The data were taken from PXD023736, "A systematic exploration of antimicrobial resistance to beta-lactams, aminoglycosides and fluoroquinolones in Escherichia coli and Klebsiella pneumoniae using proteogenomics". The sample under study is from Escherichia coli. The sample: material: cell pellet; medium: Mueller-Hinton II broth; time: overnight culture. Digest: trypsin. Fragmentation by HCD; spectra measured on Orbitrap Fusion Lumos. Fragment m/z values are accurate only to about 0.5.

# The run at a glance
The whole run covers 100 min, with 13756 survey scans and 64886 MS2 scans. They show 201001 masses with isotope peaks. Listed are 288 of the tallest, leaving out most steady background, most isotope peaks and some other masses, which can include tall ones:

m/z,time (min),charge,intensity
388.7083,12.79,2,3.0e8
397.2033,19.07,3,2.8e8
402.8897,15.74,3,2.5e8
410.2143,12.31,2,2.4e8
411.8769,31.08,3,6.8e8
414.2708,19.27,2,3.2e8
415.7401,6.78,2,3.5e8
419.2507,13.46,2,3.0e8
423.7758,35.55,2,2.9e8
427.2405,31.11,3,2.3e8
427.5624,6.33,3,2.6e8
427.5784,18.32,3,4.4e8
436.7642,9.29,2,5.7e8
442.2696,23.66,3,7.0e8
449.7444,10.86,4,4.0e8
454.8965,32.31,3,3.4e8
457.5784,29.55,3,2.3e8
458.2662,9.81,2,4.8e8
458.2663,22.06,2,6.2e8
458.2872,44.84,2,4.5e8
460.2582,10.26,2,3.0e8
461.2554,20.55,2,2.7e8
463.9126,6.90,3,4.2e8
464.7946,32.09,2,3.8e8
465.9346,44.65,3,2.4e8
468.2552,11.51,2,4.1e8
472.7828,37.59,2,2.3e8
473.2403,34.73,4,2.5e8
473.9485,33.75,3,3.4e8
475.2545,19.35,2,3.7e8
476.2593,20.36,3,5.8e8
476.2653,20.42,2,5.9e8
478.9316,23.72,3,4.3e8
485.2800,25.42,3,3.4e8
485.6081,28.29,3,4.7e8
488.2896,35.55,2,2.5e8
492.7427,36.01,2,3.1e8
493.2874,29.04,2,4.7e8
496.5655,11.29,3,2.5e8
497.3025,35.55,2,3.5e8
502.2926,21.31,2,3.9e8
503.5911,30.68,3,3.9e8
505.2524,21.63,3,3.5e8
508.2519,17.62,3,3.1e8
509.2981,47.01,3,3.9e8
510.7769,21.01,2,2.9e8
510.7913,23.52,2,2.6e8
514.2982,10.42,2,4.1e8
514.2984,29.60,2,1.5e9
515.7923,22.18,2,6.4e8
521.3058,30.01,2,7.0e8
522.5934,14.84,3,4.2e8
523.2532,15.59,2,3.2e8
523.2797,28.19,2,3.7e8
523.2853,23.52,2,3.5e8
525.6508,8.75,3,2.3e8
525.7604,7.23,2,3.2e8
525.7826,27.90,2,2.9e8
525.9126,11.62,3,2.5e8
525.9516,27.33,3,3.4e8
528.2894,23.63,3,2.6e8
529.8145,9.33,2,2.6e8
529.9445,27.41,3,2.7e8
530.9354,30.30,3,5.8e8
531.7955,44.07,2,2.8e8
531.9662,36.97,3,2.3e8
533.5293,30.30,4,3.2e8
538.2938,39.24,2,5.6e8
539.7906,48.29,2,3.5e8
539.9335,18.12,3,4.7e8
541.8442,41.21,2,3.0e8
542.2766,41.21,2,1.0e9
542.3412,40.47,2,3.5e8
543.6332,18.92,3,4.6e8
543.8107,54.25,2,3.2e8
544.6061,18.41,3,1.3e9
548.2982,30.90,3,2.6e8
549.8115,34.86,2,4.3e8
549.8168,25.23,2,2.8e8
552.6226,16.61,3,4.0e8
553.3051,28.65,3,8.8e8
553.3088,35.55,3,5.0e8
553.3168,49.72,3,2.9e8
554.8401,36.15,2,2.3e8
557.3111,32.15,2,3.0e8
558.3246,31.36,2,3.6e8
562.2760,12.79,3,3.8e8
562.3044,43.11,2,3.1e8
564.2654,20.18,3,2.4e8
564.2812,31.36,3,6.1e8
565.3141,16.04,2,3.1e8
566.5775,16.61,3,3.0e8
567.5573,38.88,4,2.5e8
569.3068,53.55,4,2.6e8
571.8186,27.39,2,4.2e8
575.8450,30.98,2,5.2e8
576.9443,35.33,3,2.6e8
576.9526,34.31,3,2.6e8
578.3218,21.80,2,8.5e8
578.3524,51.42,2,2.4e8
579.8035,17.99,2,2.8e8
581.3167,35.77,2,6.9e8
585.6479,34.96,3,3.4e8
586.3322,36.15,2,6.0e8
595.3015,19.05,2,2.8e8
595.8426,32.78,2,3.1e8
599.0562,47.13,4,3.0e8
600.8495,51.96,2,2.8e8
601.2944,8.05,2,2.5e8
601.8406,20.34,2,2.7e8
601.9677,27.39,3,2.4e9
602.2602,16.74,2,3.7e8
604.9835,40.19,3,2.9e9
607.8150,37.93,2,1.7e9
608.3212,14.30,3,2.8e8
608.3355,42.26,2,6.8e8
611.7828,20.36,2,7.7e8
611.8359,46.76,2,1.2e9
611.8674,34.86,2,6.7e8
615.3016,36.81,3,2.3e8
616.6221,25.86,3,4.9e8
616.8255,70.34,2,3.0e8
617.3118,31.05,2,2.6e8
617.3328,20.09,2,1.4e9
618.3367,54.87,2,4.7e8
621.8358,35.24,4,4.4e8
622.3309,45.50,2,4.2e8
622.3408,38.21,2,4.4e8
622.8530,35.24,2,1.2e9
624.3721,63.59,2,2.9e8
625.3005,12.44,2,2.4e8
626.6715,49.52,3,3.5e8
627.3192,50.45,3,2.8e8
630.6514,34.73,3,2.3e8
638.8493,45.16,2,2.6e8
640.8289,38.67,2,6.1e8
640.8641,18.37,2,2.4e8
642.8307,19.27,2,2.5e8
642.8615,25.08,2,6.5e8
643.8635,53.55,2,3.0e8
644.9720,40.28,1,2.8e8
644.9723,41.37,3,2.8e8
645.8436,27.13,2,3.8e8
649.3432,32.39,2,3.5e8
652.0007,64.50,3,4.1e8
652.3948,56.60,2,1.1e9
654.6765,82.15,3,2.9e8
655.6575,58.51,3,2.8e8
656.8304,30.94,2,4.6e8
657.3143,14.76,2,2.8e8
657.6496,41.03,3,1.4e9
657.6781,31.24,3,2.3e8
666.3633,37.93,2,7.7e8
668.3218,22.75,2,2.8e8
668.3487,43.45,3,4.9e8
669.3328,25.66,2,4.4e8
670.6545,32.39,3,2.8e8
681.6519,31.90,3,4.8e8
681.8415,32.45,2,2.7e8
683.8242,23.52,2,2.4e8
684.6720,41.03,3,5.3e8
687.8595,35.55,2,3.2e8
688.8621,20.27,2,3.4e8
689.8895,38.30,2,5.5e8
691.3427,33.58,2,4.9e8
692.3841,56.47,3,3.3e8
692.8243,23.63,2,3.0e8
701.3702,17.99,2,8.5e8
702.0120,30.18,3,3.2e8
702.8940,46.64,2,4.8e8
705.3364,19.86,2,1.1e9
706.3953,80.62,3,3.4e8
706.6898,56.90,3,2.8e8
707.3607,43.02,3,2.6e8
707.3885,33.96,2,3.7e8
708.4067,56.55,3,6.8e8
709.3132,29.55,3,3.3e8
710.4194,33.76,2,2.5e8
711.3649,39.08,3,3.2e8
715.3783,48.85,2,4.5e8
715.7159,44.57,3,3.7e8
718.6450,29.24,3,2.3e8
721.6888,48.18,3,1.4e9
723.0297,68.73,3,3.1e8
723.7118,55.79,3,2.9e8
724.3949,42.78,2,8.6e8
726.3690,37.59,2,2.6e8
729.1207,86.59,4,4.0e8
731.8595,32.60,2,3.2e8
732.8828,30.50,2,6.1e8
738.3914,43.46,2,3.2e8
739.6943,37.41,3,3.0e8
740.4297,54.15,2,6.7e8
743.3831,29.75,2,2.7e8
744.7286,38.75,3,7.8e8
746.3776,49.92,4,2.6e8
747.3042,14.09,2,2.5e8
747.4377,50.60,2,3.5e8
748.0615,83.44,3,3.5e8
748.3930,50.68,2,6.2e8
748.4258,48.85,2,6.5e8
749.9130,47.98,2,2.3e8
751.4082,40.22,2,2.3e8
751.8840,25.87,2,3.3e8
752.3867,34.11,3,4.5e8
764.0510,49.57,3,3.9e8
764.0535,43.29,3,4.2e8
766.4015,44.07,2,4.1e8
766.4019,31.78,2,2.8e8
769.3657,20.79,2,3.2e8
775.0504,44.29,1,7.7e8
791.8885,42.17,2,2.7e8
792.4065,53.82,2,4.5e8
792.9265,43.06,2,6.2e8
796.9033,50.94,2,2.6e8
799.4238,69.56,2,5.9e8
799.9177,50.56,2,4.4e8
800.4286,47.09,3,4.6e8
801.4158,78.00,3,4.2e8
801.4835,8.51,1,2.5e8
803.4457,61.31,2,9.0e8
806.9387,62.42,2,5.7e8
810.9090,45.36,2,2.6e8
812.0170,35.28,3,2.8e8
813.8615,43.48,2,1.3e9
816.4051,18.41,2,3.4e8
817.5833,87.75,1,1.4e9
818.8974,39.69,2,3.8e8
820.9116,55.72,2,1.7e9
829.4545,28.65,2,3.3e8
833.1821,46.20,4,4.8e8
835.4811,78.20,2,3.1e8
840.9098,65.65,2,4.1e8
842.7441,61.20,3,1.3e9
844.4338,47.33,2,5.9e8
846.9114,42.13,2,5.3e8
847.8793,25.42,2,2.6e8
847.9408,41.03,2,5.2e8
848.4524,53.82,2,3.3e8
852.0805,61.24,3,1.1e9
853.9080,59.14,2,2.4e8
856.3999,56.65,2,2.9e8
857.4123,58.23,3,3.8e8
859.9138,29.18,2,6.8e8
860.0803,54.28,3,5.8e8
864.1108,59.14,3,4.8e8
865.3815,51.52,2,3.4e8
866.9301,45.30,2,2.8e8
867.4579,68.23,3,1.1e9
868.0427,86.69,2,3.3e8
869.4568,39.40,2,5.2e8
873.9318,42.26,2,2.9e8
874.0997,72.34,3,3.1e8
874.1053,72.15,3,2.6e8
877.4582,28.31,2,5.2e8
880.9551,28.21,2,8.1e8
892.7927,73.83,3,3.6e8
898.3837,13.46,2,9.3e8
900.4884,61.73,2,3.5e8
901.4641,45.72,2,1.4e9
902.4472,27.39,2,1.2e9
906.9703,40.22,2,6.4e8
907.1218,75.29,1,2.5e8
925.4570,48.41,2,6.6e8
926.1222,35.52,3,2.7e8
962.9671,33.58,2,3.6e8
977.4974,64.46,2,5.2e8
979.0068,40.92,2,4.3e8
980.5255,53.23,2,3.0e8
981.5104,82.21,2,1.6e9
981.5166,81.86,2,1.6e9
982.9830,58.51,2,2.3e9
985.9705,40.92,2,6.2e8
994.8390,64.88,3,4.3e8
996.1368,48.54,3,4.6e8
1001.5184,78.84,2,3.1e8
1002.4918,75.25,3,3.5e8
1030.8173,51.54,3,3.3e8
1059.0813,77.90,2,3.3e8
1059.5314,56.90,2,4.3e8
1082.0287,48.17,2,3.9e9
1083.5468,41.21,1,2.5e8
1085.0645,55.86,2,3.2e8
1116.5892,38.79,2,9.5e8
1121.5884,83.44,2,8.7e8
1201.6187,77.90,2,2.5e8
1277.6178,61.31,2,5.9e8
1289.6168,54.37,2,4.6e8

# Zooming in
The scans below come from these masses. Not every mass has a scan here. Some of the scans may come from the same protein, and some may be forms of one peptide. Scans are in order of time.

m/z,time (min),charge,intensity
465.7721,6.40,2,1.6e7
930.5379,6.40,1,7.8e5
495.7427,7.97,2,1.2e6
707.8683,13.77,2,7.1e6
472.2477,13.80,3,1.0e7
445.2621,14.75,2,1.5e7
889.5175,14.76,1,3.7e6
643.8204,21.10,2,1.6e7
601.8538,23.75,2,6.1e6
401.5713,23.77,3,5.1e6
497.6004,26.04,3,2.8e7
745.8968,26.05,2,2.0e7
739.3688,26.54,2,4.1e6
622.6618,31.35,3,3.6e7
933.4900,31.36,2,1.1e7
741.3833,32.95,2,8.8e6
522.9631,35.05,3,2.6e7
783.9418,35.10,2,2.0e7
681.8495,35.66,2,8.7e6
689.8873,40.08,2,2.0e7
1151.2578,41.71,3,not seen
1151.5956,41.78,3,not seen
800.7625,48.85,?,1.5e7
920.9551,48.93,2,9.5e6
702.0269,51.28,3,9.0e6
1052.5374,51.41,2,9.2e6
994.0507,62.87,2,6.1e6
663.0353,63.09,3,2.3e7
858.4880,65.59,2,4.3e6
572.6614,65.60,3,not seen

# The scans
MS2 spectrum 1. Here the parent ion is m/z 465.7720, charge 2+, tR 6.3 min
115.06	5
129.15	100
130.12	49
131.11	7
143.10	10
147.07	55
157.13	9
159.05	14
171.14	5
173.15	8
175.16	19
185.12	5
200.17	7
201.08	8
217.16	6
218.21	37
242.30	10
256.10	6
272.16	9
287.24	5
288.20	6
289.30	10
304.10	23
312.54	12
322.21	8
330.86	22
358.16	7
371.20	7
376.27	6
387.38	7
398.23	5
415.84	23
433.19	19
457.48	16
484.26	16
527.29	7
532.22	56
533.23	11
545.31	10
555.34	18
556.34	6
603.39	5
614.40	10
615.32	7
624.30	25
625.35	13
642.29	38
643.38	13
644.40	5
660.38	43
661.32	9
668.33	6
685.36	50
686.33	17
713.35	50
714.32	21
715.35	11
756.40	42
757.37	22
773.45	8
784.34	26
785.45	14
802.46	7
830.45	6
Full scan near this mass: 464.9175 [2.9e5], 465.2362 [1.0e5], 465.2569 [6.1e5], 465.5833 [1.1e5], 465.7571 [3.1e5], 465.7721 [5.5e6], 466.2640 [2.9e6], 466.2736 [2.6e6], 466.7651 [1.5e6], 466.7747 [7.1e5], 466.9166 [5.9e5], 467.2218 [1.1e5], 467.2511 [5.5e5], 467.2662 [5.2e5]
Matched peaks: 147.07 y1+ | 218.21 y2+ | 289.30 y3+ | 376.27 y4+ | 371.20 b3+ | 484.26 b4+ | 555.34 b5+ | 642.29 b6+ | 713.35 b7+ | 784.34 b8+ | 200.17 y2-H2O+ | 201.08 y2-NH3+ | 358.16 y4-H2O+ | 624.30 b6-H2O+ | 129.15 a1+ | 527.29 a5+ | 272.16 b2+ or y3-NH3+ | 556.34 b5+ M+1 | 625.35 b6-H2O+ M+1 | 643.38 b6+ M+1 | 714.32 b7+ M+1 | 785.45 b8+ M+1
Sequence: RDVLASAAK (99%)
Source protein: Beta-lactamase (blaCTX-M-15, A0A348AW30)

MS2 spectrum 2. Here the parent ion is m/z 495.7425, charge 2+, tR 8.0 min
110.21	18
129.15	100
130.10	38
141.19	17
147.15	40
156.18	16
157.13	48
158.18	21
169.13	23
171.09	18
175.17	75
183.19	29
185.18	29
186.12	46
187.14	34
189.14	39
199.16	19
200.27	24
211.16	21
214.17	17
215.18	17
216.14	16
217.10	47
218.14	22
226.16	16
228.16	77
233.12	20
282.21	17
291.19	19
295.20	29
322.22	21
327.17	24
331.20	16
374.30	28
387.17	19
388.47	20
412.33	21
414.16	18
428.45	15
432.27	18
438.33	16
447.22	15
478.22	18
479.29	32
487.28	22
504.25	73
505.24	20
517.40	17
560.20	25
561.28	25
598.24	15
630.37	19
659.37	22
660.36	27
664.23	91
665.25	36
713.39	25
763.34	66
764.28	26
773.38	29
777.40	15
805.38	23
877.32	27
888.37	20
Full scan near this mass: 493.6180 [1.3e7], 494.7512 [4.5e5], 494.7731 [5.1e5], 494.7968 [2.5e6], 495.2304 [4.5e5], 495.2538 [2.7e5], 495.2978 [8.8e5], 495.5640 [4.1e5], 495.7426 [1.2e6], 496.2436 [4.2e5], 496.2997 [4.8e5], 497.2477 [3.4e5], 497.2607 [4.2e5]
Matched peaks: 175.17 y1+ | 447.22 y4+ | 504.25 y5+ | 664.23 y6+ | 763.34 y7+ | 877.32 y8+ | 228.16 b2+ | 327.17 b3+ | 157.13 y1-H2O+ | 211.16 b2-NH3+ | 505.24 y5+ M+1 | 665.25 y6+ M+1 | 764.28 y7+ M+1
Sequence: INVC[+57.0215]GSANR (99%)
Source protein: D-tagatose-1,6-bisphosphate aldolase subunit KbaY (kbaY, P0AB76)

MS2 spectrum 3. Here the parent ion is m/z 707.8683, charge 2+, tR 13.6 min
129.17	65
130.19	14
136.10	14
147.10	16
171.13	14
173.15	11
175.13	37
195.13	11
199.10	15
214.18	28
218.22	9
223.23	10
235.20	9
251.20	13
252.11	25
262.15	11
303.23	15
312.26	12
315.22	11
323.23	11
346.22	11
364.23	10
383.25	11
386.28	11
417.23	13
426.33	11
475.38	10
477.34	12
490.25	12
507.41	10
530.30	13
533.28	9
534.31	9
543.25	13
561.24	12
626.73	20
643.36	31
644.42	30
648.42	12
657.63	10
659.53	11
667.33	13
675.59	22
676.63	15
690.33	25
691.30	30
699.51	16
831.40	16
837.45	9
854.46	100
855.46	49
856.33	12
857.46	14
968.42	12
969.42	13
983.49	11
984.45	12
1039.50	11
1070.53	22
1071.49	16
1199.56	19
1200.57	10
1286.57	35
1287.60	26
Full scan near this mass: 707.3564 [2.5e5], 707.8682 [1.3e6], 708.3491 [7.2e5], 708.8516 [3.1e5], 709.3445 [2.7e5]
Matched peaks: 175.13 y1+ | 303.23 y2+ | 417.23 y3+ | 530.30 y4+ | 643.36 y5+ | 854.46 y7+ | 983.49 y8+ | 1070.53 y9+ | 1199.56 y10+ | 1286.57 y11+ | 561.24 b5+ | 837.45 y7-NH3+ | 199.10 b2-NH3+ | 543.25 b5-H2O+ | 533.28 a5+ | 857.46 a8+ | 855.46 y7+ M+1 | 1071.49 y9+ M+1 | 1200.57 y10+ M+1 | 1287.60 y11+ M+1
Sequence: KSESEPNLLNQR (99%)
Source protein: Beta-lactamase (blaCTX-M-15, A0A348AW30)

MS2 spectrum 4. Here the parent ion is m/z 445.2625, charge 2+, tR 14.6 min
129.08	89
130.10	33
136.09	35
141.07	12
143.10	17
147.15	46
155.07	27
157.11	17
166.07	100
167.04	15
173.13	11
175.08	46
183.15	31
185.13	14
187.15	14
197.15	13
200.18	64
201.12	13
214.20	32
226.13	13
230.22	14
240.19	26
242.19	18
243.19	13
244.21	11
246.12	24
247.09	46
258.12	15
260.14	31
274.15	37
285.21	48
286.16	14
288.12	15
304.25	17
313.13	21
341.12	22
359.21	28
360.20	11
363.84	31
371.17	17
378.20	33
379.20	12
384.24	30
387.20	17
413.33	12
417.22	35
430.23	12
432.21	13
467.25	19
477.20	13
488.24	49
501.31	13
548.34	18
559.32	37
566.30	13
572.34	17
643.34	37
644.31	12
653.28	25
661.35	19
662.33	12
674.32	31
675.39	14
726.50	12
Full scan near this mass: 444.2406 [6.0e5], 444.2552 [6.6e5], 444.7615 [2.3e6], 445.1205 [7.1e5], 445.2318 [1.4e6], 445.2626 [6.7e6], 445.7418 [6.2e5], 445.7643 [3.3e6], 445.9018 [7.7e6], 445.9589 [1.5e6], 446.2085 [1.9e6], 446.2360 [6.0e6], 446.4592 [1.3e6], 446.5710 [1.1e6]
Matched peaks: 147.15 y1+ | 260.14 y2+ | 359.21 y3+ | 430.23 y4+ | 501.31 y5+ | 572.34 y6+ | 643.34 y7+ | 247.09 b2+ | 129.08 y1-H2O+ | 371.17 b4-H2O+ | 644.31 y7+ M+1
Sequence: VM[+15.9949]AAAAVLK (99%)
Source protein: Beta-lactamase (blaCTX-M-15, A0A348AW30)

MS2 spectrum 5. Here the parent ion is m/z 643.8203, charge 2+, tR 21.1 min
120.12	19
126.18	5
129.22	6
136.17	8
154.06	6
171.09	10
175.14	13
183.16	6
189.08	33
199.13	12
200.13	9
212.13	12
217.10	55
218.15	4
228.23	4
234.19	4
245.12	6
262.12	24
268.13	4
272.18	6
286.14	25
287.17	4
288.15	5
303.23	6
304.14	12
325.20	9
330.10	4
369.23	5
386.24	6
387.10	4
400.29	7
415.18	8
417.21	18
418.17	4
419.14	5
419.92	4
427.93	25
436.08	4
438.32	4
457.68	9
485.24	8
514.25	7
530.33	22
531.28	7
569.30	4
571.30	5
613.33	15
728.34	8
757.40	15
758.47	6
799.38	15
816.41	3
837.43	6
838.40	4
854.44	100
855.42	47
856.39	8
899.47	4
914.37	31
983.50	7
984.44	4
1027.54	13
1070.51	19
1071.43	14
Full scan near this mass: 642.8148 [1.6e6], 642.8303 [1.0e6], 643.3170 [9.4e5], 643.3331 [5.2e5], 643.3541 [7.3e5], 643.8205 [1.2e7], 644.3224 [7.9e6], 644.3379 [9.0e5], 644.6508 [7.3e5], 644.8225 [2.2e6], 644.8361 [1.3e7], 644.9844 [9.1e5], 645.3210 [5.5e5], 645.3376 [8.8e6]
Compared with scan 3, this peptide measures about 128.10 Da lighter. Shared peaks include scan 3's y1+, y2+, y3+, y4+, y7+, y8+ and y9+.
Matched peaks: 175.14 y1+ | 303.23 y2+ | 417.21 y3+ | 530.33 y4+ | 854.44 y7+ | 427.93 y7++ | 983.50 y8+ | 1070.51 y9+ | 217.10 b2+ | 304.14 b3+ | 984.44 b9+ | 400.29 y3-NH3+ | 837.43 y7-NH3+ | 199.13 b2-H2O+ | 415.18 b4-H2O+ | 189.08 a2+ | 286.14 b3-H2O+ or y2-NH3+ | 757.40 y6+ or b7+ | 418.17 y3+ M+1 | 531.28 y4+ M+1 | 838.40 y7-NH3+ M+1 | 855.42 y7+ M+1 | 1071.43 y9+ M+1
Sequence: SESEPNLLNQR (99%)
Source protein: Beta-lactamase (blaCTX-M-15, A0A348AW30)

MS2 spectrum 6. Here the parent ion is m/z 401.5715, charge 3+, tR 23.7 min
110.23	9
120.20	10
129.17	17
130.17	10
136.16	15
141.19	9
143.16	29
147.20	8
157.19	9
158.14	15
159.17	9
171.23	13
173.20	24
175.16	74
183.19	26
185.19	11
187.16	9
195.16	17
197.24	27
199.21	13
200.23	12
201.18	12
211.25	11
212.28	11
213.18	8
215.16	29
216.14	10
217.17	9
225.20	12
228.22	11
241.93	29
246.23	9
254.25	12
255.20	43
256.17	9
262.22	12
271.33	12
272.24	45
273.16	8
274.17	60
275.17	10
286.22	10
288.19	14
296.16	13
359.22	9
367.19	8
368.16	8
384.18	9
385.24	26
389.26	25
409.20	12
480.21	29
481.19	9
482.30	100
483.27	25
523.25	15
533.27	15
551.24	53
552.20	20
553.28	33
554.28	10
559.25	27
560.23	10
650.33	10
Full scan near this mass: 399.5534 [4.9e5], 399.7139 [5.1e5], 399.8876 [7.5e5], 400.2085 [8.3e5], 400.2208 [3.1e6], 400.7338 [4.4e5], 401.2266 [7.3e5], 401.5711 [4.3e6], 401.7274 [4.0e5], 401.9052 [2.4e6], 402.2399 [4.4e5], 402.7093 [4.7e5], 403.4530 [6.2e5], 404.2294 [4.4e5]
Matched peaks: 175.16 y1+ | 272.24 y2+ | 385.24 y3+ | 482.30 y4+ | 553.28 y5+ | 195.16 b2+ | 296.16 b3+ | 409.20 b4+ | 480.21 b5+ | 551.24 b6+ | 650.33 b7+ | 367.19 y3-H2O+ | 533.27 y11++ or b6-H2O+ | 481.19 b5+ M+1 | 483.27 y4+ M+1 | 552.20 b6+ M+1 | 554.28 y5+ M+1
Sequence: HGTLAAVAPLPR (99%)
Source protein: Probable anaerobic dimethyl sulfoxide reductase chain YnfG (ynfG, P0AAJ1)

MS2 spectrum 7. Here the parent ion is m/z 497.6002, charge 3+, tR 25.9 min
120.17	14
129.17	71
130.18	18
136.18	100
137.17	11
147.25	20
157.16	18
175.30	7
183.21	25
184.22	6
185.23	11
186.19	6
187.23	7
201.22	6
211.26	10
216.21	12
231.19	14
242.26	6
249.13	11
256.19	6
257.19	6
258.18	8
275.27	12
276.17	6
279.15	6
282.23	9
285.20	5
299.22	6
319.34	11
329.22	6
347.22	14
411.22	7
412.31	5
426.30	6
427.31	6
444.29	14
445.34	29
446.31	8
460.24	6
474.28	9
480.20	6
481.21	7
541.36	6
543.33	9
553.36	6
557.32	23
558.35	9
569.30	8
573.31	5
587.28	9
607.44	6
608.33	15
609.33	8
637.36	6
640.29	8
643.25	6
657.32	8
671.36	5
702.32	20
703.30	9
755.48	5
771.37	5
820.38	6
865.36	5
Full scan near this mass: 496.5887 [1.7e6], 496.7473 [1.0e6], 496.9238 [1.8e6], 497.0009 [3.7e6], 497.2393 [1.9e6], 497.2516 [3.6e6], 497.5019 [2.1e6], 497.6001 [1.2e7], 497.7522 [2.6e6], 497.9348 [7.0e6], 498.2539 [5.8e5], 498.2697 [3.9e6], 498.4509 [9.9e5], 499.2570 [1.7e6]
Matched peaks: 147.25 y1+ | 347.22 y3+ | 460.24 y4+ | 557.32 y5+ | 279.15 y5++ | 671.36 y6+ | 216.21 b2+ | 444.29 b4+ | 543.33 b5+ | 657.32 b6+ | 820.38 b7+ | 608.33 b11++ | 129.17 y1-H2O+ | 258.18 y2-H2O+ | 426.30 b4-H2O+ | 427.31 b4-NH3+ | 136.18 Y immonium | 558.35 y5+ M+1
Sequence: KSDLVNYNPIAEK (99%)
Source protein: Beta-lactamase (blaCTX-M-15, A0A348AW30)

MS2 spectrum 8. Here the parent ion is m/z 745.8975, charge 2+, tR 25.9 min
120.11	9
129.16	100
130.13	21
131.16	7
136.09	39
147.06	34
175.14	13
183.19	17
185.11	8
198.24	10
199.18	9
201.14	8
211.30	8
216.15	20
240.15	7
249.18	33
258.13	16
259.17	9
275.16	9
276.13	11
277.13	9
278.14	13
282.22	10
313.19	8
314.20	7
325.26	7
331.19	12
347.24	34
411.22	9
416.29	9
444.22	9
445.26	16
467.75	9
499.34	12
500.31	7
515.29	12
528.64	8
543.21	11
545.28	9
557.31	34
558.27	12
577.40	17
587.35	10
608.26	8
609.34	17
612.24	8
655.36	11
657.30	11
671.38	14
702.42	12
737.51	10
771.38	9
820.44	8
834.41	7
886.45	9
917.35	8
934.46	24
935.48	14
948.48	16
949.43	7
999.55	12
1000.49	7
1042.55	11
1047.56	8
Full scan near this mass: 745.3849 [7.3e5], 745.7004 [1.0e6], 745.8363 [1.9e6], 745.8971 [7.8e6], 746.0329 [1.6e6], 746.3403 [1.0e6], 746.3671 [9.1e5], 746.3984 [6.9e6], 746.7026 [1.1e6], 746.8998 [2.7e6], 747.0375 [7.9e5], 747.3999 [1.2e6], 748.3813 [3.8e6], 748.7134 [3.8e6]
Same neutral mass as scan 7, at another charge and at about the same time. Shared peaks include scan 7's b5+, b6+, b7+, b11++, y1+, y3+, y5+ and y6+.
Matched peaks: 147.06 y1+ | 276.13 y2+ | 347.24 y3+ | 557.31 y5+ | 671.38 y6+ | 834.41 y7+ | 948.48 y8+ | 1047.56 y9+ | 216.15 b2+ | 331.19 b3+ | 444.22 b4+ | 543.21 b5+ | 657.30 b6+ | 820.44 b7+ | 934.46 b8+ | 608.26 b11++ | 129.16 y1-H2O+ | 258.13 y2-H2O+ | 313.19 b3-H2O+ | 917.35 b8-NH3+ | 416.29 a4+ | 515.29 a5+ | 136.09 Y immonium | 558.27 y5+ M+1 | 935.48 b8+ M+1 | 949.43 y8+ M+1
Sequence: KSDLVNYNPIAEK (99%)
Source protein: Beta-lactamase (blaCTX-M-15, A0A348AW30)

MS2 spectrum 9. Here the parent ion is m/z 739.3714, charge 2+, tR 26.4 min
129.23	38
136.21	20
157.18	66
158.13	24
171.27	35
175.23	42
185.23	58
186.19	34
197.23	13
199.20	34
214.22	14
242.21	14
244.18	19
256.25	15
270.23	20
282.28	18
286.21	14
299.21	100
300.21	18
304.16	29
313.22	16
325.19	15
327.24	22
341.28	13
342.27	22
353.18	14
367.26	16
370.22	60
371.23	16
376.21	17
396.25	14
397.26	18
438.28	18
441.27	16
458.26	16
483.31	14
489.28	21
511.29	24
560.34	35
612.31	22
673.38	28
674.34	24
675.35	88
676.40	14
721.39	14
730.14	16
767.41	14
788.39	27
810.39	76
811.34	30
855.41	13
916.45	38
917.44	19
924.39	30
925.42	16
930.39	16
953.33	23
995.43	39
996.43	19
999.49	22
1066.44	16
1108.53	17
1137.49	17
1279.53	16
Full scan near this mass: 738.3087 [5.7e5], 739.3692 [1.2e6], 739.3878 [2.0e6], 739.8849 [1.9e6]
Matched peaks: 175.23 y1+ | 376.21 y3+ | 489.28 y4+ | 560.34 y5+ | 673.38 y6+ | 788.39 y7+ | 916.45 y9+ | 185.23 b2+ | 286.21 b3+ | 244.18 y2-H2O+ | 397.26 b4-H2O+ | 157.18 a2+ | 917.44 y9+ M+1
Sequence: LATEM[+15.9949]GADLAINSR (98%)
Source protein: a variant or close relative of Alcohol dehydrogenase, propanol-preferring (adhP, P39451)

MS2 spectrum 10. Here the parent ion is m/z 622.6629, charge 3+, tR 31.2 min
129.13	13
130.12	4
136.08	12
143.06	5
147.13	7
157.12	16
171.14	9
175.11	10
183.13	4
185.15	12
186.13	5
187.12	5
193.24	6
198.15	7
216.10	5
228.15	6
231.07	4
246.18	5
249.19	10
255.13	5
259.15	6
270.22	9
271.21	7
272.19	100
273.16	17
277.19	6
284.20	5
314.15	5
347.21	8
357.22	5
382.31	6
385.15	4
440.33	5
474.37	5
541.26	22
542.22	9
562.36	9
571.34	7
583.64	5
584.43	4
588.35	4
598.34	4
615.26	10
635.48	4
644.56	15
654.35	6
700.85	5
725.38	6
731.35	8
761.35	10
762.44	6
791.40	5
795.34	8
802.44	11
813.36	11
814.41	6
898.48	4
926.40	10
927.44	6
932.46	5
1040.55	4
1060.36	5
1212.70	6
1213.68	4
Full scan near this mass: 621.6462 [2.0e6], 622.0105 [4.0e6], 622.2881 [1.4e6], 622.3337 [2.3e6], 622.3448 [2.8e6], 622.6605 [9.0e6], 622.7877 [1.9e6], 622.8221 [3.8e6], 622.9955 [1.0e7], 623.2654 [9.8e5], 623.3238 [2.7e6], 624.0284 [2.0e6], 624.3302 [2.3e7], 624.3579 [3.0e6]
Matched peaks: 175.11 y1+ | 272.19 y2+ | 541.26 y5+ | 654.35 y6+ | 725.38 y7+ | 385.15 b3+ | 193.24 b3++ | 615.26 b5+ | 813.36 b7+ | 926.40 b8+ | 1040.55 b9+ | 571.34 b10++ | 1212.70 b11+ | 157.12 y1-H2O+ | 255.13 y2-NH3+ | 795.34 b7-H2O+ | 562.36 b10-H2O++ | 731.35 b14-H2O++ | 357.22 a3+ | 542.22 y5+ M+1 | 814.41 b7+ M+1 | 927.44 b8+ M+1 | 1213.68 b11+ M+1
Sequence: LDRTEPTLNTAIPGDPR (99%)
Source protein: Beta-lactamase (blaCTX-M-15, A0A348AW30)

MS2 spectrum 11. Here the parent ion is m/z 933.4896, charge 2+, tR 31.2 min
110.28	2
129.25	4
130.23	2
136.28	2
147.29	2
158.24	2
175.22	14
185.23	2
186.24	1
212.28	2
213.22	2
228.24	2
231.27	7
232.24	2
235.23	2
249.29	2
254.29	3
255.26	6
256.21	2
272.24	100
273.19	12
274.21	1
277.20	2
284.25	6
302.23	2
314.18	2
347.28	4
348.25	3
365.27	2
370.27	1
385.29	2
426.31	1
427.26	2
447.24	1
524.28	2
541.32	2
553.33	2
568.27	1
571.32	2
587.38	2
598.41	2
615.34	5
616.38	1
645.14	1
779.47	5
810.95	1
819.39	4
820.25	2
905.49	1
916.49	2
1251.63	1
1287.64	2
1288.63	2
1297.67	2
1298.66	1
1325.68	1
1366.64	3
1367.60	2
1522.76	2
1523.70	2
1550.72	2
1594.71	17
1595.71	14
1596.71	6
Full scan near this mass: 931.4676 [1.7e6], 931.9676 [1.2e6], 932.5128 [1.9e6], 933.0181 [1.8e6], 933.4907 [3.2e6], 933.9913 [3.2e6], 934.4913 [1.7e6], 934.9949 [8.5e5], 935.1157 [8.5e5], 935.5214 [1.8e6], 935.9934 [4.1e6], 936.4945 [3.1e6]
The same neutral mass as scan 10, at another charge and at about the same time. Recurring here: that scan's b3+, b5+, y1+, y2+ and y5+.
Matched peaks: 175.22 y1+ | 272.24 y2+ | 541.32 y5+ | 819.39 y15++ | 385.29 b3+ | 615.34 b5+ | 1594.71 b15+ | 254.29 y2-H2O+ | 255.26 y2-NH3+ | 598.41 b5-NH3+ | 587.38 a5+ | 616.38 b5+ M+1 | 1595.71 b15+ M+1
Sequence: LDRTEPTLNTAIPGDPR (90%)
Source protein: Beta-lactamase (blaCTX-M-15, A0A348AW30)

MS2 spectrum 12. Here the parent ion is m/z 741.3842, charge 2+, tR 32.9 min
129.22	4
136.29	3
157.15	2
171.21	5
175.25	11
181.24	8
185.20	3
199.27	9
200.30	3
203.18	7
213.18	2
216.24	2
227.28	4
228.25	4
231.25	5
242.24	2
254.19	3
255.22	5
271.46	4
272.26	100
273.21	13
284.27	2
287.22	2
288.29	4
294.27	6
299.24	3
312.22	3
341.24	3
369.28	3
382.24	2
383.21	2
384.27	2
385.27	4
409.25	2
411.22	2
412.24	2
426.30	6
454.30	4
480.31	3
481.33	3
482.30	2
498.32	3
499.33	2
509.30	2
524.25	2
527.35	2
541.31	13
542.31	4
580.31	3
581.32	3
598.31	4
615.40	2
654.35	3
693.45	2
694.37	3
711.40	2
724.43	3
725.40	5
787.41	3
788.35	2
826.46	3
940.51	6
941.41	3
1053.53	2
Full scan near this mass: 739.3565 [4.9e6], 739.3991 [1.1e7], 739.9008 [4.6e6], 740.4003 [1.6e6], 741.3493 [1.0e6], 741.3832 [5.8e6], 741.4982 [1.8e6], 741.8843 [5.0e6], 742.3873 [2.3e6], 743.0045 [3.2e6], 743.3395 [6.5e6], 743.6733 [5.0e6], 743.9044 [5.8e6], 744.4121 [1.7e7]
Compared with scan 11, the neutral mass is about 384.21 Da lighter. The peaks in common include that scan's y1+, y2+ and y5+. Shifted by that mass: scan 11's b5+ to 231.25 (b2+ here).
Matched peaks: 175.25 y1+ | 272.26 y2+ | 541.31 y5+ | 654.35 y6+ | 725.40 y7+ | 826.46 y8+ | 940.51 y9+ | 1053.53 y10+ | 527.35 y10++ | 231.25 b2+ | 157.15 y1-H2O+ | 254.19 y2-H2O+ | 255.22 y2-NH3+ | 369.28 y3-H2O+ | 426.30 y4-H2O+ | 213.18 b2-H2O+ | 411.22 b4-H2O+ | 203.18 a2+
Sequence: TEPTLNTAIPGDPR (99%)
Source protein: Beta-lactamase (blaCTX-M-15, A0A348AW30)

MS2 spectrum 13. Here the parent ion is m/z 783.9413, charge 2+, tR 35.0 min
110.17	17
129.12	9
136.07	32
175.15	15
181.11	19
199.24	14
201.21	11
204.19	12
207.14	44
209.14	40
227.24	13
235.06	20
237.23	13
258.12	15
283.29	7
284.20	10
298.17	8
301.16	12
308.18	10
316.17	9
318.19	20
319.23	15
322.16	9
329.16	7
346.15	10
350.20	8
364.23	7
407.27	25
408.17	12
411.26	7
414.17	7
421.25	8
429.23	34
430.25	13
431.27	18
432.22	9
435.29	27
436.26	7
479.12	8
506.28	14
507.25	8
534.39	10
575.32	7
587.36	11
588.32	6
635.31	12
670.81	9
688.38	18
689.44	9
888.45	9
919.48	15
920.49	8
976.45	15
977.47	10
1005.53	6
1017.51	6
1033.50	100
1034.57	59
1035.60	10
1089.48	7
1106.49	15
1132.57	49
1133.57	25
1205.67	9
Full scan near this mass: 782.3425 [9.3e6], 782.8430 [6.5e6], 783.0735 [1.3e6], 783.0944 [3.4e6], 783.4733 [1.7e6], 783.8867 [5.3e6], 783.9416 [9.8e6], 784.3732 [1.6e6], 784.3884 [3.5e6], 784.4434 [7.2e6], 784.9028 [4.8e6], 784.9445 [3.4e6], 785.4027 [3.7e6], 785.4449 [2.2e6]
Matched peaks: 175.15 y1+ | 919.48 y9+ | 976.45 y10+ | 1033.50 y11+ | 1132.57 y12+ | 635.31 y13++ | 670.81 y14++ | 227.24 b2+ | 298.17 b3+ | 435.29 b4+ | 534.39 b5+ | 209.14 b2-H2O+ | 364.23 b8-H2O++ | 199.24 a2+ | 407.27 a4+ | 506.28 a5+ | 110.17 H immonium | 436.26 b4+ M+1 | 920.49 y9+ M+1 | 977.47 y10+ M+1 | 1034.57 y11+ M+1 | 1133.57 y12+ M+1
Sequence: LIAHVGGPASVTAFAR (99%)
Source protein: Beta-lactamase (blaCTX-M-15, A0A348AW30)

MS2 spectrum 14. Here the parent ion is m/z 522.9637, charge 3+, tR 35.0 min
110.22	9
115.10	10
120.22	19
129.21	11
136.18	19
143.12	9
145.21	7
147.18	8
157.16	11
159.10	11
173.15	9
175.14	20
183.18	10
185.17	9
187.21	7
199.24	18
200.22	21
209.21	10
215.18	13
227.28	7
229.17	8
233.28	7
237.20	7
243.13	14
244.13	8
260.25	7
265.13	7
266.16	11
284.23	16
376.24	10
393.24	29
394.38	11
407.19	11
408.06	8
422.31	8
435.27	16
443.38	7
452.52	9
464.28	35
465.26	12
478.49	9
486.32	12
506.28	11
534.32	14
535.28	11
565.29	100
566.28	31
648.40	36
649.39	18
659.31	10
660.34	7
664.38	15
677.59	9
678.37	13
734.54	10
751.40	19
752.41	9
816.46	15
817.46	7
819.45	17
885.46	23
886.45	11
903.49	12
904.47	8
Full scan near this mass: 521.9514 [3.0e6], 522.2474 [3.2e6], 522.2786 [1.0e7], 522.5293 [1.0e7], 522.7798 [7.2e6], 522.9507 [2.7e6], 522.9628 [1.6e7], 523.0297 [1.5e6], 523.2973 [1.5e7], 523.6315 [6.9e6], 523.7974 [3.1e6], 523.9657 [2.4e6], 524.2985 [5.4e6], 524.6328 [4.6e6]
The same neutral mass as scan 13, at another charge and at about the same time. Shared peaks include scan 13's b2+, b4+, b5+ and y1+.
Matched peaks: 175.14 y1+ | 393.24 y3+ | 464.28 y4+ | 565.29 y5+ | 664.38 y6+ | 751.40 y7+ | 227.28 b2+ | 435.27 b4+ | 534.32 b5+ | 648.40 b7+ | 816.46 b9+ | 903.49 b10+ | 452.52 b10++ | 229.17 y2-NH3+ | 209.21 b2-H2O+ | 885.46 b10-H2O+ | 443.38 b10-H2O++ | 199.24 a2+ | 376.24 y3-NH3+ or y7++ | 120.22 F immonium | 465.26 y4+ M+1 | 566.28 y5+ M+1 | 649.39 b7+ M+1 | 752.41 y7+ M+1 | 817.46 b9+ M+1 | 886.45 b10-H2O+ M+1 | 904.47 b10+ M+1
Sequence: LIAHVGGPASVTAFAR (99%)
Source protein: Beta-lactamase (blaCTX-M-15, A0A348AW30)

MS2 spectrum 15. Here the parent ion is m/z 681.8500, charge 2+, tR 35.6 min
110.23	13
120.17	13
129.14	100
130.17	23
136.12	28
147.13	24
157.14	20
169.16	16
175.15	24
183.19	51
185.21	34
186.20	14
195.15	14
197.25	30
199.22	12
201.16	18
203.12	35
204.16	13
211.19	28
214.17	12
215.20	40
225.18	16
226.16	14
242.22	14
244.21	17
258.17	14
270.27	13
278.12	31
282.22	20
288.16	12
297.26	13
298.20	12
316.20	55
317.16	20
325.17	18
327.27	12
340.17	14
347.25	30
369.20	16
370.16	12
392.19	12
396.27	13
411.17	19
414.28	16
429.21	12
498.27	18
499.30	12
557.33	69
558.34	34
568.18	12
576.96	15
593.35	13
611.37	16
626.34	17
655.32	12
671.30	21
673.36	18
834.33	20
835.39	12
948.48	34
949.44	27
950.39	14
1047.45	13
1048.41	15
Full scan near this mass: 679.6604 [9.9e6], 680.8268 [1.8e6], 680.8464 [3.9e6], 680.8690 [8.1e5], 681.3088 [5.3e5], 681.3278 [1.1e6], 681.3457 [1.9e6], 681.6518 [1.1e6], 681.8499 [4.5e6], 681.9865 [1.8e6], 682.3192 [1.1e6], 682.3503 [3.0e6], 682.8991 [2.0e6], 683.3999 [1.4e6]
Compared with scan 7, this peptide measures about 128.09 Da lighter. Shared peaks include that scan's y1+, y3+, y5+ and y6+. Moved by the same mass: that scan's b4+ to 316.20 (b3+ here).
Matched peaks: 147.13 y1+ | 347.25 y3+ | 557.33 y5+ | 671.30 y6+ | 834.33 y7+ | 948.48 y8+ | 1047.45 y9+ | 203.12 b2+ | 316.20 b3+ | 129.14 y1-H2O+ | 258.17 y2-H2O+ | 175.15 a2+ | 288.16 a3+ | 136.12 Y immonium | 558.34 y5+ M+1 | 835.39 y7+ M+1
Sequence: SDLVNYNPIAEK (99%)
Source protein: Beta-lactamase (blaCTX-M-15, A0A348AW30)

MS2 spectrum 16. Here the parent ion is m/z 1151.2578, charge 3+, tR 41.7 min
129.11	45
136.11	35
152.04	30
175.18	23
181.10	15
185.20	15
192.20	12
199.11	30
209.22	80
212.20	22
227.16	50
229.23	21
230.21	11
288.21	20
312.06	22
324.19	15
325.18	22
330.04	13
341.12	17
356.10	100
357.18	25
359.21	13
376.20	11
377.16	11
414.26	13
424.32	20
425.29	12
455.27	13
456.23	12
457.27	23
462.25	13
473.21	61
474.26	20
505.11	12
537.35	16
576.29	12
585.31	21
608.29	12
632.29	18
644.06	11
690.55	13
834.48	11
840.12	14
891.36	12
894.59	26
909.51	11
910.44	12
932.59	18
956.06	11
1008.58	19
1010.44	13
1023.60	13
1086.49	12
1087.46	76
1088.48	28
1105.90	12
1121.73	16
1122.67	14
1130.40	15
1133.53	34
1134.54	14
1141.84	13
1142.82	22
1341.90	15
Matched peaks: 376.20 y3+ | 473.21 y4+ | 209.22 b2+ | 356.10 b3+ | 457.27 b4+ | 229.23 b4++ | 585.31 b5+ | 909.51 b8+ | 1008.58 b9+ | 1130.40 b21++ | 181.10 a2+ | 455.27 y4-H2O+ or b8++ | 136.11 Y immonium | 357.18 b3+ M+1 | 474.26 y4+ M+1
Sequence: AHFTKPNIVIKPNANSRPTGDTTGYLANPEEV (90%)
Source protein: Probable anaerobic dimethyl sulfoxide reductase chain YnfG (ynfG, P0AAJ1)

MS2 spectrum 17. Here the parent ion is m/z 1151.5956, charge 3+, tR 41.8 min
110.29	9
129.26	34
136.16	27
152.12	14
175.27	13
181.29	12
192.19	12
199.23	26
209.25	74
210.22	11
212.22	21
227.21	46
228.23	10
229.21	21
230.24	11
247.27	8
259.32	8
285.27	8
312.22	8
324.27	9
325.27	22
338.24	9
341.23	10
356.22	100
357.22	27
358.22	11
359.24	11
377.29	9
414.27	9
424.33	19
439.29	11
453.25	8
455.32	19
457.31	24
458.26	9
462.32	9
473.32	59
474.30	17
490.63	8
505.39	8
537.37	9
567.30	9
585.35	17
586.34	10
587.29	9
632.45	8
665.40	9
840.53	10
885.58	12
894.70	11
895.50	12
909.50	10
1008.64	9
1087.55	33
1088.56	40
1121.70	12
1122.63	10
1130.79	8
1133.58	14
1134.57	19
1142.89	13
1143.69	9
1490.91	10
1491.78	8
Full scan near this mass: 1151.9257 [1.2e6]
Matched peaks: 247.27 y2+ | 473.32 y4+ | 587.29 y5+ | 209.25 b2+ | 356.22 b3+ | 457.31 b4+ | 585.35 b5+ | 909.50 b8+ | 1008.64 b9+ | 1121.70 b10+ | 338.24 b3-H2O+ | 439.29 b4-H2O+ | 567.30 b5-H2O+ | 665.40 b6-NH3+ | 229.21 y2-H2O+ or b4++ | 455.32 y4-H2O+ or b8++ | 136.16 Y immonium | 357.22 b3+ M+1 | 458.26 b4+ M+1 | 474.30 y4+ M+1 | 1122.63 b10+ M+1
Sequence: AHFTKPNIVIKPNANSRPTGDTTGYLANPEEV via the M+1 peak (30%)
Source protein: Probable anaerobic dimethyl sulfoxide reductase chain YnfG (ynfG, P0AAJ1), if the peptide is right

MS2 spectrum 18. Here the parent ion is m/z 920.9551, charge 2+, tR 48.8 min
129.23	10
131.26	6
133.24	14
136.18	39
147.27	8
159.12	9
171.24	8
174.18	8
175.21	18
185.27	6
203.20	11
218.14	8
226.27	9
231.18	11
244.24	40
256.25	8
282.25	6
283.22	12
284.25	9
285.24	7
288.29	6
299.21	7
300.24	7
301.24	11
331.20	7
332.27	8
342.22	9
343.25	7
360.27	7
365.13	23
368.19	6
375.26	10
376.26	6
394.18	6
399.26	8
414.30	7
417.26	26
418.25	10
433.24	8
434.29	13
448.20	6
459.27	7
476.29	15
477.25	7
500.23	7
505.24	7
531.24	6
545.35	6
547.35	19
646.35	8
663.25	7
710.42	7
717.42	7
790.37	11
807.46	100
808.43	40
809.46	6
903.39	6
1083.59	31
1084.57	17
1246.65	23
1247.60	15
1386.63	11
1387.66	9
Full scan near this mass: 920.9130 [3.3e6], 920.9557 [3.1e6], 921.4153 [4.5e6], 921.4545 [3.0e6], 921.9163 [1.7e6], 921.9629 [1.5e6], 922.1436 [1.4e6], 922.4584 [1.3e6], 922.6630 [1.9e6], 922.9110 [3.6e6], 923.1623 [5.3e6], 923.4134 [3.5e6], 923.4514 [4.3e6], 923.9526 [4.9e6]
Matched peaks: 147.27 y1+ | 244.24 y2+ | 434.29 y3+ | 547.35 y4+ | 646.35 y5+ | 717.42 y6+ | 159.12 b2+ | 360.27 b5+ | 129.23 y1-H2O+ | 226.27 y2-H2O+ | 417.26 y3-NH3+ | 342.22 b5-H2O+ | 505.24 b6-H2O+ | 663.25 b8-H2O+ | 131.26 a2+ | 218.14 a3+ | 332.27 a5+ | 136.18 Y immonium | 418.25 y3-NH3+ M+1
Sequence: TGSGGYGTTNDIAVIW[+3.9949]PK (40%)
Source protein: Beta-lactamase (blaCTX-M-15, A0A348AW30), if the peptide is right

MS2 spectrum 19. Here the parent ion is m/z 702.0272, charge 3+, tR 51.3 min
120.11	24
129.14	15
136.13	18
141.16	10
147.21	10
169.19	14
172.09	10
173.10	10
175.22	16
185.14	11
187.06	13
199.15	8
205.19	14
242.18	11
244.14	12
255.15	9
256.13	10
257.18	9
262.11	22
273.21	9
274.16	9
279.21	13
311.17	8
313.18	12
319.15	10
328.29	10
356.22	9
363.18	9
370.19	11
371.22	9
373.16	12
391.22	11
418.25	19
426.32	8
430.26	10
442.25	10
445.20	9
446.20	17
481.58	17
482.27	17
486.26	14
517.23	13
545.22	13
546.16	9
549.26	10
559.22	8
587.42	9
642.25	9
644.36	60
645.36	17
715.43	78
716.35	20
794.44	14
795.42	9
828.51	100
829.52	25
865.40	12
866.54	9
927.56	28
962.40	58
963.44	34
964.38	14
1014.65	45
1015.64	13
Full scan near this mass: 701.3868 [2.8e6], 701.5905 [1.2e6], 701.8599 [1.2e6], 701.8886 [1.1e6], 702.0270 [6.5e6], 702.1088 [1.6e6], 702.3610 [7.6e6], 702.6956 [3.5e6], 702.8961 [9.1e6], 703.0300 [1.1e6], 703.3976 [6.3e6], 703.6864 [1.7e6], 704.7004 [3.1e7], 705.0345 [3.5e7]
Matched peaks: 147.21 y1+ | 262.11 y2+ | 319.15 y3+ | 418.25 y4+ | 517.23 y5+ | 794.44 y7+ | 865.40 y8+ | 962.40 y9+ | 172.09 b2+ | 273.21 b3+ | 129.14 y1-H2O+ | 244.14 y2-H2O+ | 828.51 y17-H2O++ | 255.15 b3-H2O+ | 256.13 b3-NH3+ | 356.22 b4-H2O+ | 642.25 b8-H2O+ | 795.42 y7+ M+1 | 963.44 y9+ M+1
Sequence: GNTTGAASIQAGLPASW[+3.9949]VVGDK (40%)
Source protein: Beta-lactamase (blaCTX-M-15, A0A348AW30), if the peptide is right

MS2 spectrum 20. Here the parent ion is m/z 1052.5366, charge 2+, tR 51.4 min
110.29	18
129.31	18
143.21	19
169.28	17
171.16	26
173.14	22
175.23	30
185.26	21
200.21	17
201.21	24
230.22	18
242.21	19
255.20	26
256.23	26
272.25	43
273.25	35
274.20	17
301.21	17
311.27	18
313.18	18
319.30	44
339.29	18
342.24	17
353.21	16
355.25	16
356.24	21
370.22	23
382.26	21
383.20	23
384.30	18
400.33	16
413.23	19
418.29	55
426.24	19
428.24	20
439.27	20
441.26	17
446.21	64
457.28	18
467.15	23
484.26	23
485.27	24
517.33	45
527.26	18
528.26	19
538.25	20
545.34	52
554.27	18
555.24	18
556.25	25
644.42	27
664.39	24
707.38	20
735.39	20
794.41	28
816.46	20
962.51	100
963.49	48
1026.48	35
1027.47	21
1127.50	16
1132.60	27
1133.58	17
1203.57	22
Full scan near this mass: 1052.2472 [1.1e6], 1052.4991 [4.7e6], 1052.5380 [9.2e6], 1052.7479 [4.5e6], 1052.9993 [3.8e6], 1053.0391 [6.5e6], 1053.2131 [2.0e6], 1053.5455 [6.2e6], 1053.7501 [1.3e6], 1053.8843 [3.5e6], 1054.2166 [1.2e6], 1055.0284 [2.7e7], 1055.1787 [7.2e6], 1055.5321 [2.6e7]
Matched peaks: 319.30 y3+ | 418.29 y4+ | 517.33 y5+ | 707.38 y6+ | 794.41 y7+ | 962.51 y9+ | 1132.60 y11+ | 1203.57 y12+ | 301.21 y3-H2O+ | 255.20 b3-H2O+ | 356.24 b4-H2O+ | 413.23 b5-H2O+ | 484.26 b6-H2O+ | 485.27 b6-NH3+ | 556.25 b7-NH3+ | 545.34 a7+ | 963.49 y9+ M+1 | 1133.58 y11+ M+1
Sequence: GNTTGAASIQAGLPASW[+3.9949]VVGDK (40%)
Source protein: Beta-lactamase (blaCTX-M-15, A0A348AW30), if the peptide is right

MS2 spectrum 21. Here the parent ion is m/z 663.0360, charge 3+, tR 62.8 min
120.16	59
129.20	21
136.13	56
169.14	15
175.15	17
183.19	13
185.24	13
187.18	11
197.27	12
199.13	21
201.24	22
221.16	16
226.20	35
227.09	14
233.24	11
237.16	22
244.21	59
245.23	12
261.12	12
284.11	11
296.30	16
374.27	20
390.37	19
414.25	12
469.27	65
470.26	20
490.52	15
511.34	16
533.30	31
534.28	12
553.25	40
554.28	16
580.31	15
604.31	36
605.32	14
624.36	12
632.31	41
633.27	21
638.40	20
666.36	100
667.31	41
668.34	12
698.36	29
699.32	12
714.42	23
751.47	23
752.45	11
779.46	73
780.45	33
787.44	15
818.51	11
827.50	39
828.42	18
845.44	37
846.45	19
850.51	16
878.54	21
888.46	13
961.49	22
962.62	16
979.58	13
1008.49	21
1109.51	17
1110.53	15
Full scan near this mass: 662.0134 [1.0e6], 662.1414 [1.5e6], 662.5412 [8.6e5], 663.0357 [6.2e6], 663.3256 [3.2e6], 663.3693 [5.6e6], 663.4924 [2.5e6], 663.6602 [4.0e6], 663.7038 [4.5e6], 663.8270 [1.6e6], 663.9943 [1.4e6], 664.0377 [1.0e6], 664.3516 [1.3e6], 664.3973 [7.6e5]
Matched peaks: 244.21 y2+ | 469.27 y4+ | 698.36 y6+ | 845.44 y7+ | 1008.49 y8+ | 1109.51 y9+ | 553.25 b5+ | 666.36 b6+ | 779.46 b7+ | 390.37 b7++ | 878.54 b8+ | 979.58 b9+ | 490.52 b9++ | 226.20 y2-H2O+ | 580.31 y5-NH3+ | 638.40 a6+ | 120.16 F immonium | 136.13 Y immonium | 470.26 y4+ M+1 | 554.28 b5+ M+1 | 667.31 b6+ M+1 | 699.32 y6+ M+1 | 780.45 b7+ M+1 | 846.45 y7+ M+1
Sequence: DRAPLILVTYFTQPQPK (99%)
Source protein: Beta-lactamase (blaCTX-M-15, A0A348AW30)

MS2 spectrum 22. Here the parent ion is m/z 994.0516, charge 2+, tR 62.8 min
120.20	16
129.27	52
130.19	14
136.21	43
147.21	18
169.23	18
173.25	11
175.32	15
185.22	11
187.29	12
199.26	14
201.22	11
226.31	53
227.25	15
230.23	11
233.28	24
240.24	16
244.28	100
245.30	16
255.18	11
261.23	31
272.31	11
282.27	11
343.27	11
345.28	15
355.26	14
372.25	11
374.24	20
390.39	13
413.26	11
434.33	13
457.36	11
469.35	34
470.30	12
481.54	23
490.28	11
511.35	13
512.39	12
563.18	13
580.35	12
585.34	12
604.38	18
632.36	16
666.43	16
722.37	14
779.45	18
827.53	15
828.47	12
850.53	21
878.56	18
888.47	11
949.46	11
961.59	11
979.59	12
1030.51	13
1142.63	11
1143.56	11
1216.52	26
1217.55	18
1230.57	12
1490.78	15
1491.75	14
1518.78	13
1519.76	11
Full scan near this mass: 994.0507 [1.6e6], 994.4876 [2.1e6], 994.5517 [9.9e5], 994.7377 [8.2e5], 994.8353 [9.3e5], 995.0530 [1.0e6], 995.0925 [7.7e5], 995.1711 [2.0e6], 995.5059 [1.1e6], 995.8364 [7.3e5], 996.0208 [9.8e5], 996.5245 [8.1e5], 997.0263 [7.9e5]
The same neutral mass as scan 21, in a different charge state and at about the same time. Recurring here: scan 21's b6+, b7+, b8+, b9+ and y4+.
Matched peaks: 147.21 y1+ | 372.25 y3+ | 469.35 y4+ | 272.31 b2+ | 343.27 b3+ | 666.43 b6+ | 779.45 b7+ | 878.56 b8+ | 979.59 b9+ | 1142.63 b10+ | 1518.78 b13+ | 129.27 y1-H2O+ | 355.26 y3-NH3+ | 580.35 y5-NH3+ | 827.53 y7-H2O+ | 255.18 b2-NH3+ | 961.59 b9-H2O+ | 226.31 y2-H2O+ or y4-H2O++ | 244.28 y2+ or a2+ | 120.20 F immonium | 136.21 Y immonium | 470.30 y4+ M+1 | 1519.76 b13+ M+1
Sequence: DRAPLILVTYFTQPQPK (99%)
Source protein: Beta-lactamase (blaCTX-M-15, A0A348AW30)

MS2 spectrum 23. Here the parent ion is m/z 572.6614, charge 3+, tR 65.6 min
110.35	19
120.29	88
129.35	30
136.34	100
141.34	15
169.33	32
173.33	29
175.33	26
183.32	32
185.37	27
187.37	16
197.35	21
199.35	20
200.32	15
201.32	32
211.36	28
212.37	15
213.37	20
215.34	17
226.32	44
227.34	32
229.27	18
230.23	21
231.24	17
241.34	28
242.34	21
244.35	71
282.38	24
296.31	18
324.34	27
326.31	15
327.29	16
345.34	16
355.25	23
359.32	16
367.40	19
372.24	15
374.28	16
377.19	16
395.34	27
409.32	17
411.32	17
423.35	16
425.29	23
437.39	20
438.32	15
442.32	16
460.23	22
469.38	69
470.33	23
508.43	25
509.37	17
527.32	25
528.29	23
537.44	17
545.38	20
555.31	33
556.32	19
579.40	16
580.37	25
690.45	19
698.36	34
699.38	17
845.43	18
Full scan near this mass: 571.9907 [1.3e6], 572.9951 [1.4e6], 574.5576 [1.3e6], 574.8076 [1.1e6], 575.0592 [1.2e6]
Relative to scan 21, this peptide measures about 271.12 Da lighter. Recurring here: that scan's y2+, y4+, y6+ and y7+. Moved by the same mass: that scan's b5+ to 282.38 (b3+ here), b6+ to 395.34 (b4+ here), b7+ to 508.43 (b5+ here).
Matched peaks: 244.35 y2+ | 372.24 y3+ | 469.38 y4+ | 698.36 y6+ | 845.43 y7+ | 423.35 y7++ | 555.31 y9++ | 169.33 b2+ | 282.38 b3+ | 395.34 b4+ | 508.43 b5+ | 226.32 y2-H2O+ | 580.37 y5-NH3+ | 120.29 F immonium | 136.34 Y immonium | 470.33 y4+ M+1 | 699.38 y6+ M+1
Sequence: APLILVTYFTQPQPK (99%)
Source protein: Beta-lactamase (blaCTX-M-15, A0A348AW30)

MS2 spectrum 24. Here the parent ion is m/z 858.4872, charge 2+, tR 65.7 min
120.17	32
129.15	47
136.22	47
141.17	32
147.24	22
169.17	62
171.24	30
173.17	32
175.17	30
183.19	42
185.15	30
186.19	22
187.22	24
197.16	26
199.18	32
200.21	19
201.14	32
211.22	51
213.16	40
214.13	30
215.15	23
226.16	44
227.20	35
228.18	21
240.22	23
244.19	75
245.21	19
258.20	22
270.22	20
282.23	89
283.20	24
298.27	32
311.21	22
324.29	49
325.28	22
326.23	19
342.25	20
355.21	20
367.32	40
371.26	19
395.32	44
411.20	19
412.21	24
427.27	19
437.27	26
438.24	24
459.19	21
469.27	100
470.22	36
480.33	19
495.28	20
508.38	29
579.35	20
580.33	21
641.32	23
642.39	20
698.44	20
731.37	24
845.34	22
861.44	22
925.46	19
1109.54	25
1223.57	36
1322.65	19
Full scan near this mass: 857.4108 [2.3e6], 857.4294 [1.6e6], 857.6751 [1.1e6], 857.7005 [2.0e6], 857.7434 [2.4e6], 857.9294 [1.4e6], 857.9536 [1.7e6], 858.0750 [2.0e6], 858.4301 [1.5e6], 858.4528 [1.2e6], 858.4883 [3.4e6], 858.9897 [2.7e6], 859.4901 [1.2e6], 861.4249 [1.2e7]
Same neutral mass as scan 23, at another charge and at about the same time. The peaks in common include scan 23's b2+, b3+, b4+, b5+, y2+, y4+ and y6+.
Matched peaks: 147.24 y1+ | 244.19 y2+ | 469.27 y4+ | 698.44 y6+ | 1109.54 y9+ | 169.17 b2+ | 282.23 b3+ | 395.32 b4+ | 508.38 b5+ | 129.15 y1-H2O+ | 226.16 y2-H2O+ | 355.21 y3-NH3+ | 579.35 y5-H2O+ | 580.33 y5-NH3+ | 141.17 a2+ | 367.32 a4+ | 480.33 a5+ | 120.17 F immonium | 136.22 Y immonium | 470.22 y4+ M+1
Sequence: APLILVTYFTQPQPK (99%)
Source protein: Beta-lactamase (blaCTX-M-15, A0A348AW30)

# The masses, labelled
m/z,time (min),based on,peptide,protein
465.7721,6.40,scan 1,RDVLASAAK,blaCTX-M-15
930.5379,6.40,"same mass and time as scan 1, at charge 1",RDVLASAAK,blaCTX-M-15
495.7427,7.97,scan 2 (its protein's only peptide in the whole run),INVC[+57.0215]GSANR,kbaY (rests on one peptide)
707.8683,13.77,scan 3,KSESEPNLLNQR,blaCTX-M-15
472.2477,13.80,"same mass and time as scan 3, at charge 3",KSESEPNLLNQR,blaCTX-M-15
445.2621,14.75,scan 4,VM[+15.9949]AAAAVLK,blaCTX-M-15
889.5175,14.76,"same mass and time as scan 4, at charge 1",VM[+15.9949]AAAAVLK,blaCTX-M-15
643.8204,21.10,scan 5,SESEPNLLNQR,blaCTX-M-15
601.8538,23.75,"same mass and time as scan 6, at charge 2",HGTLAAVAPLPR,ynfG
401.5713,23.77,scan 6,HGTLAAVAPLPR,ynfG
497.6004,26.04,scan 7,KSDLVNYNPIAEK,blaCTX-M-15
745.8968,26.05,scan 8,KSDLVNYNPIAEK,blaCTX-M-15
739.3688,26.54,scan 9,LATEM[+15.9949]GADLAINSR,a variant or close relative of adhP
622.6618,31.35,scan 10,LDRTEPTLNTAIPGDPR,blaCTX-M-15
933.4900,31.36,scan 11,LDRTEPTLNTAIPGDPR,blaCTX-M-15
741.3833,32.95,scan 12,TEPTLNTAIPGDPR,blaCTX-M-15
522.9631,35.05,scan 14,LIAHVGGPASVTAFAR,blaCTX-M-15
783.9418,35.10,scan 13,LIAHVGGPASVTAFAR,blaCTX-M-15
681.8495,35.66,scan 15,SDLVNYNPIAEK,blaCTX-M-15
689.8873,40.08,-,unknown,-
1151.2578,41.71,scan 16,AHFTKPNIVIKPNANSRPTGDTTGYLANPEEV,ynfG
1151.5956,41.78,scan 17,AHFTKPNIVIKPNANSRPTGDTTGYLANPEEV via the M+1 peak (only a guess),"ynfG, if the peptide is right"
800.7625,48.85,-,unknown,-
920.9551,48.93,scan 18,TGSGGYGTTNDIAVIW[+3.9949]PK (only a guess),"blaCTX-M-15, if the peptide is right"
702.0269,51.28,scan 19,GNTTGAASIQAGLPASW[+3.9949]VVGDK (only a guess),"blaCTX-M-15, if the peptide is right"
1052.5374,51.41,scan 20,GNTTGAASIQAGLPASW[+3.9949]VVGDK (only a guess),"blaCTX-M-15, if the peptide is right"
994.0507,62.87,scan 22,DRAPLILVTYFTQPQPK,blaCTX-M-15
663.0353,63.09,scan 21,DRAPLILVTYFTQPQPK,blaCTX-M-15
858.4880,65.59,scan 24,APLILVTYFTQPQPK,blaCTX-M-15
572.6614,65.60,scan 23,APLILVTYFTQPQPK,blaCTX-M-15

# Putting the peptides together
- Scans 1, 3, 4, 5, 7, 8, 10, 11, 12, 13, 14, 15, 21, 22, 23 and 24: 11 peptides of Beta-lactamase (blaCTX-M-15, A0A348AW30). These scans cover residues 77-97, 102-114, 141-156, 165-181, 256-272 and 277-285 of its 291 residues. Scans 18, 19 and 20 may belong here too.
- Scans 6 and 16: 2 peptides of Probable anaerobic dimethyl sulfoxide reductase chain YnfG (ynfG, P0AAJ1). These scans cover residues 162-205 of its 205 residues. Scan 17 may belong here too.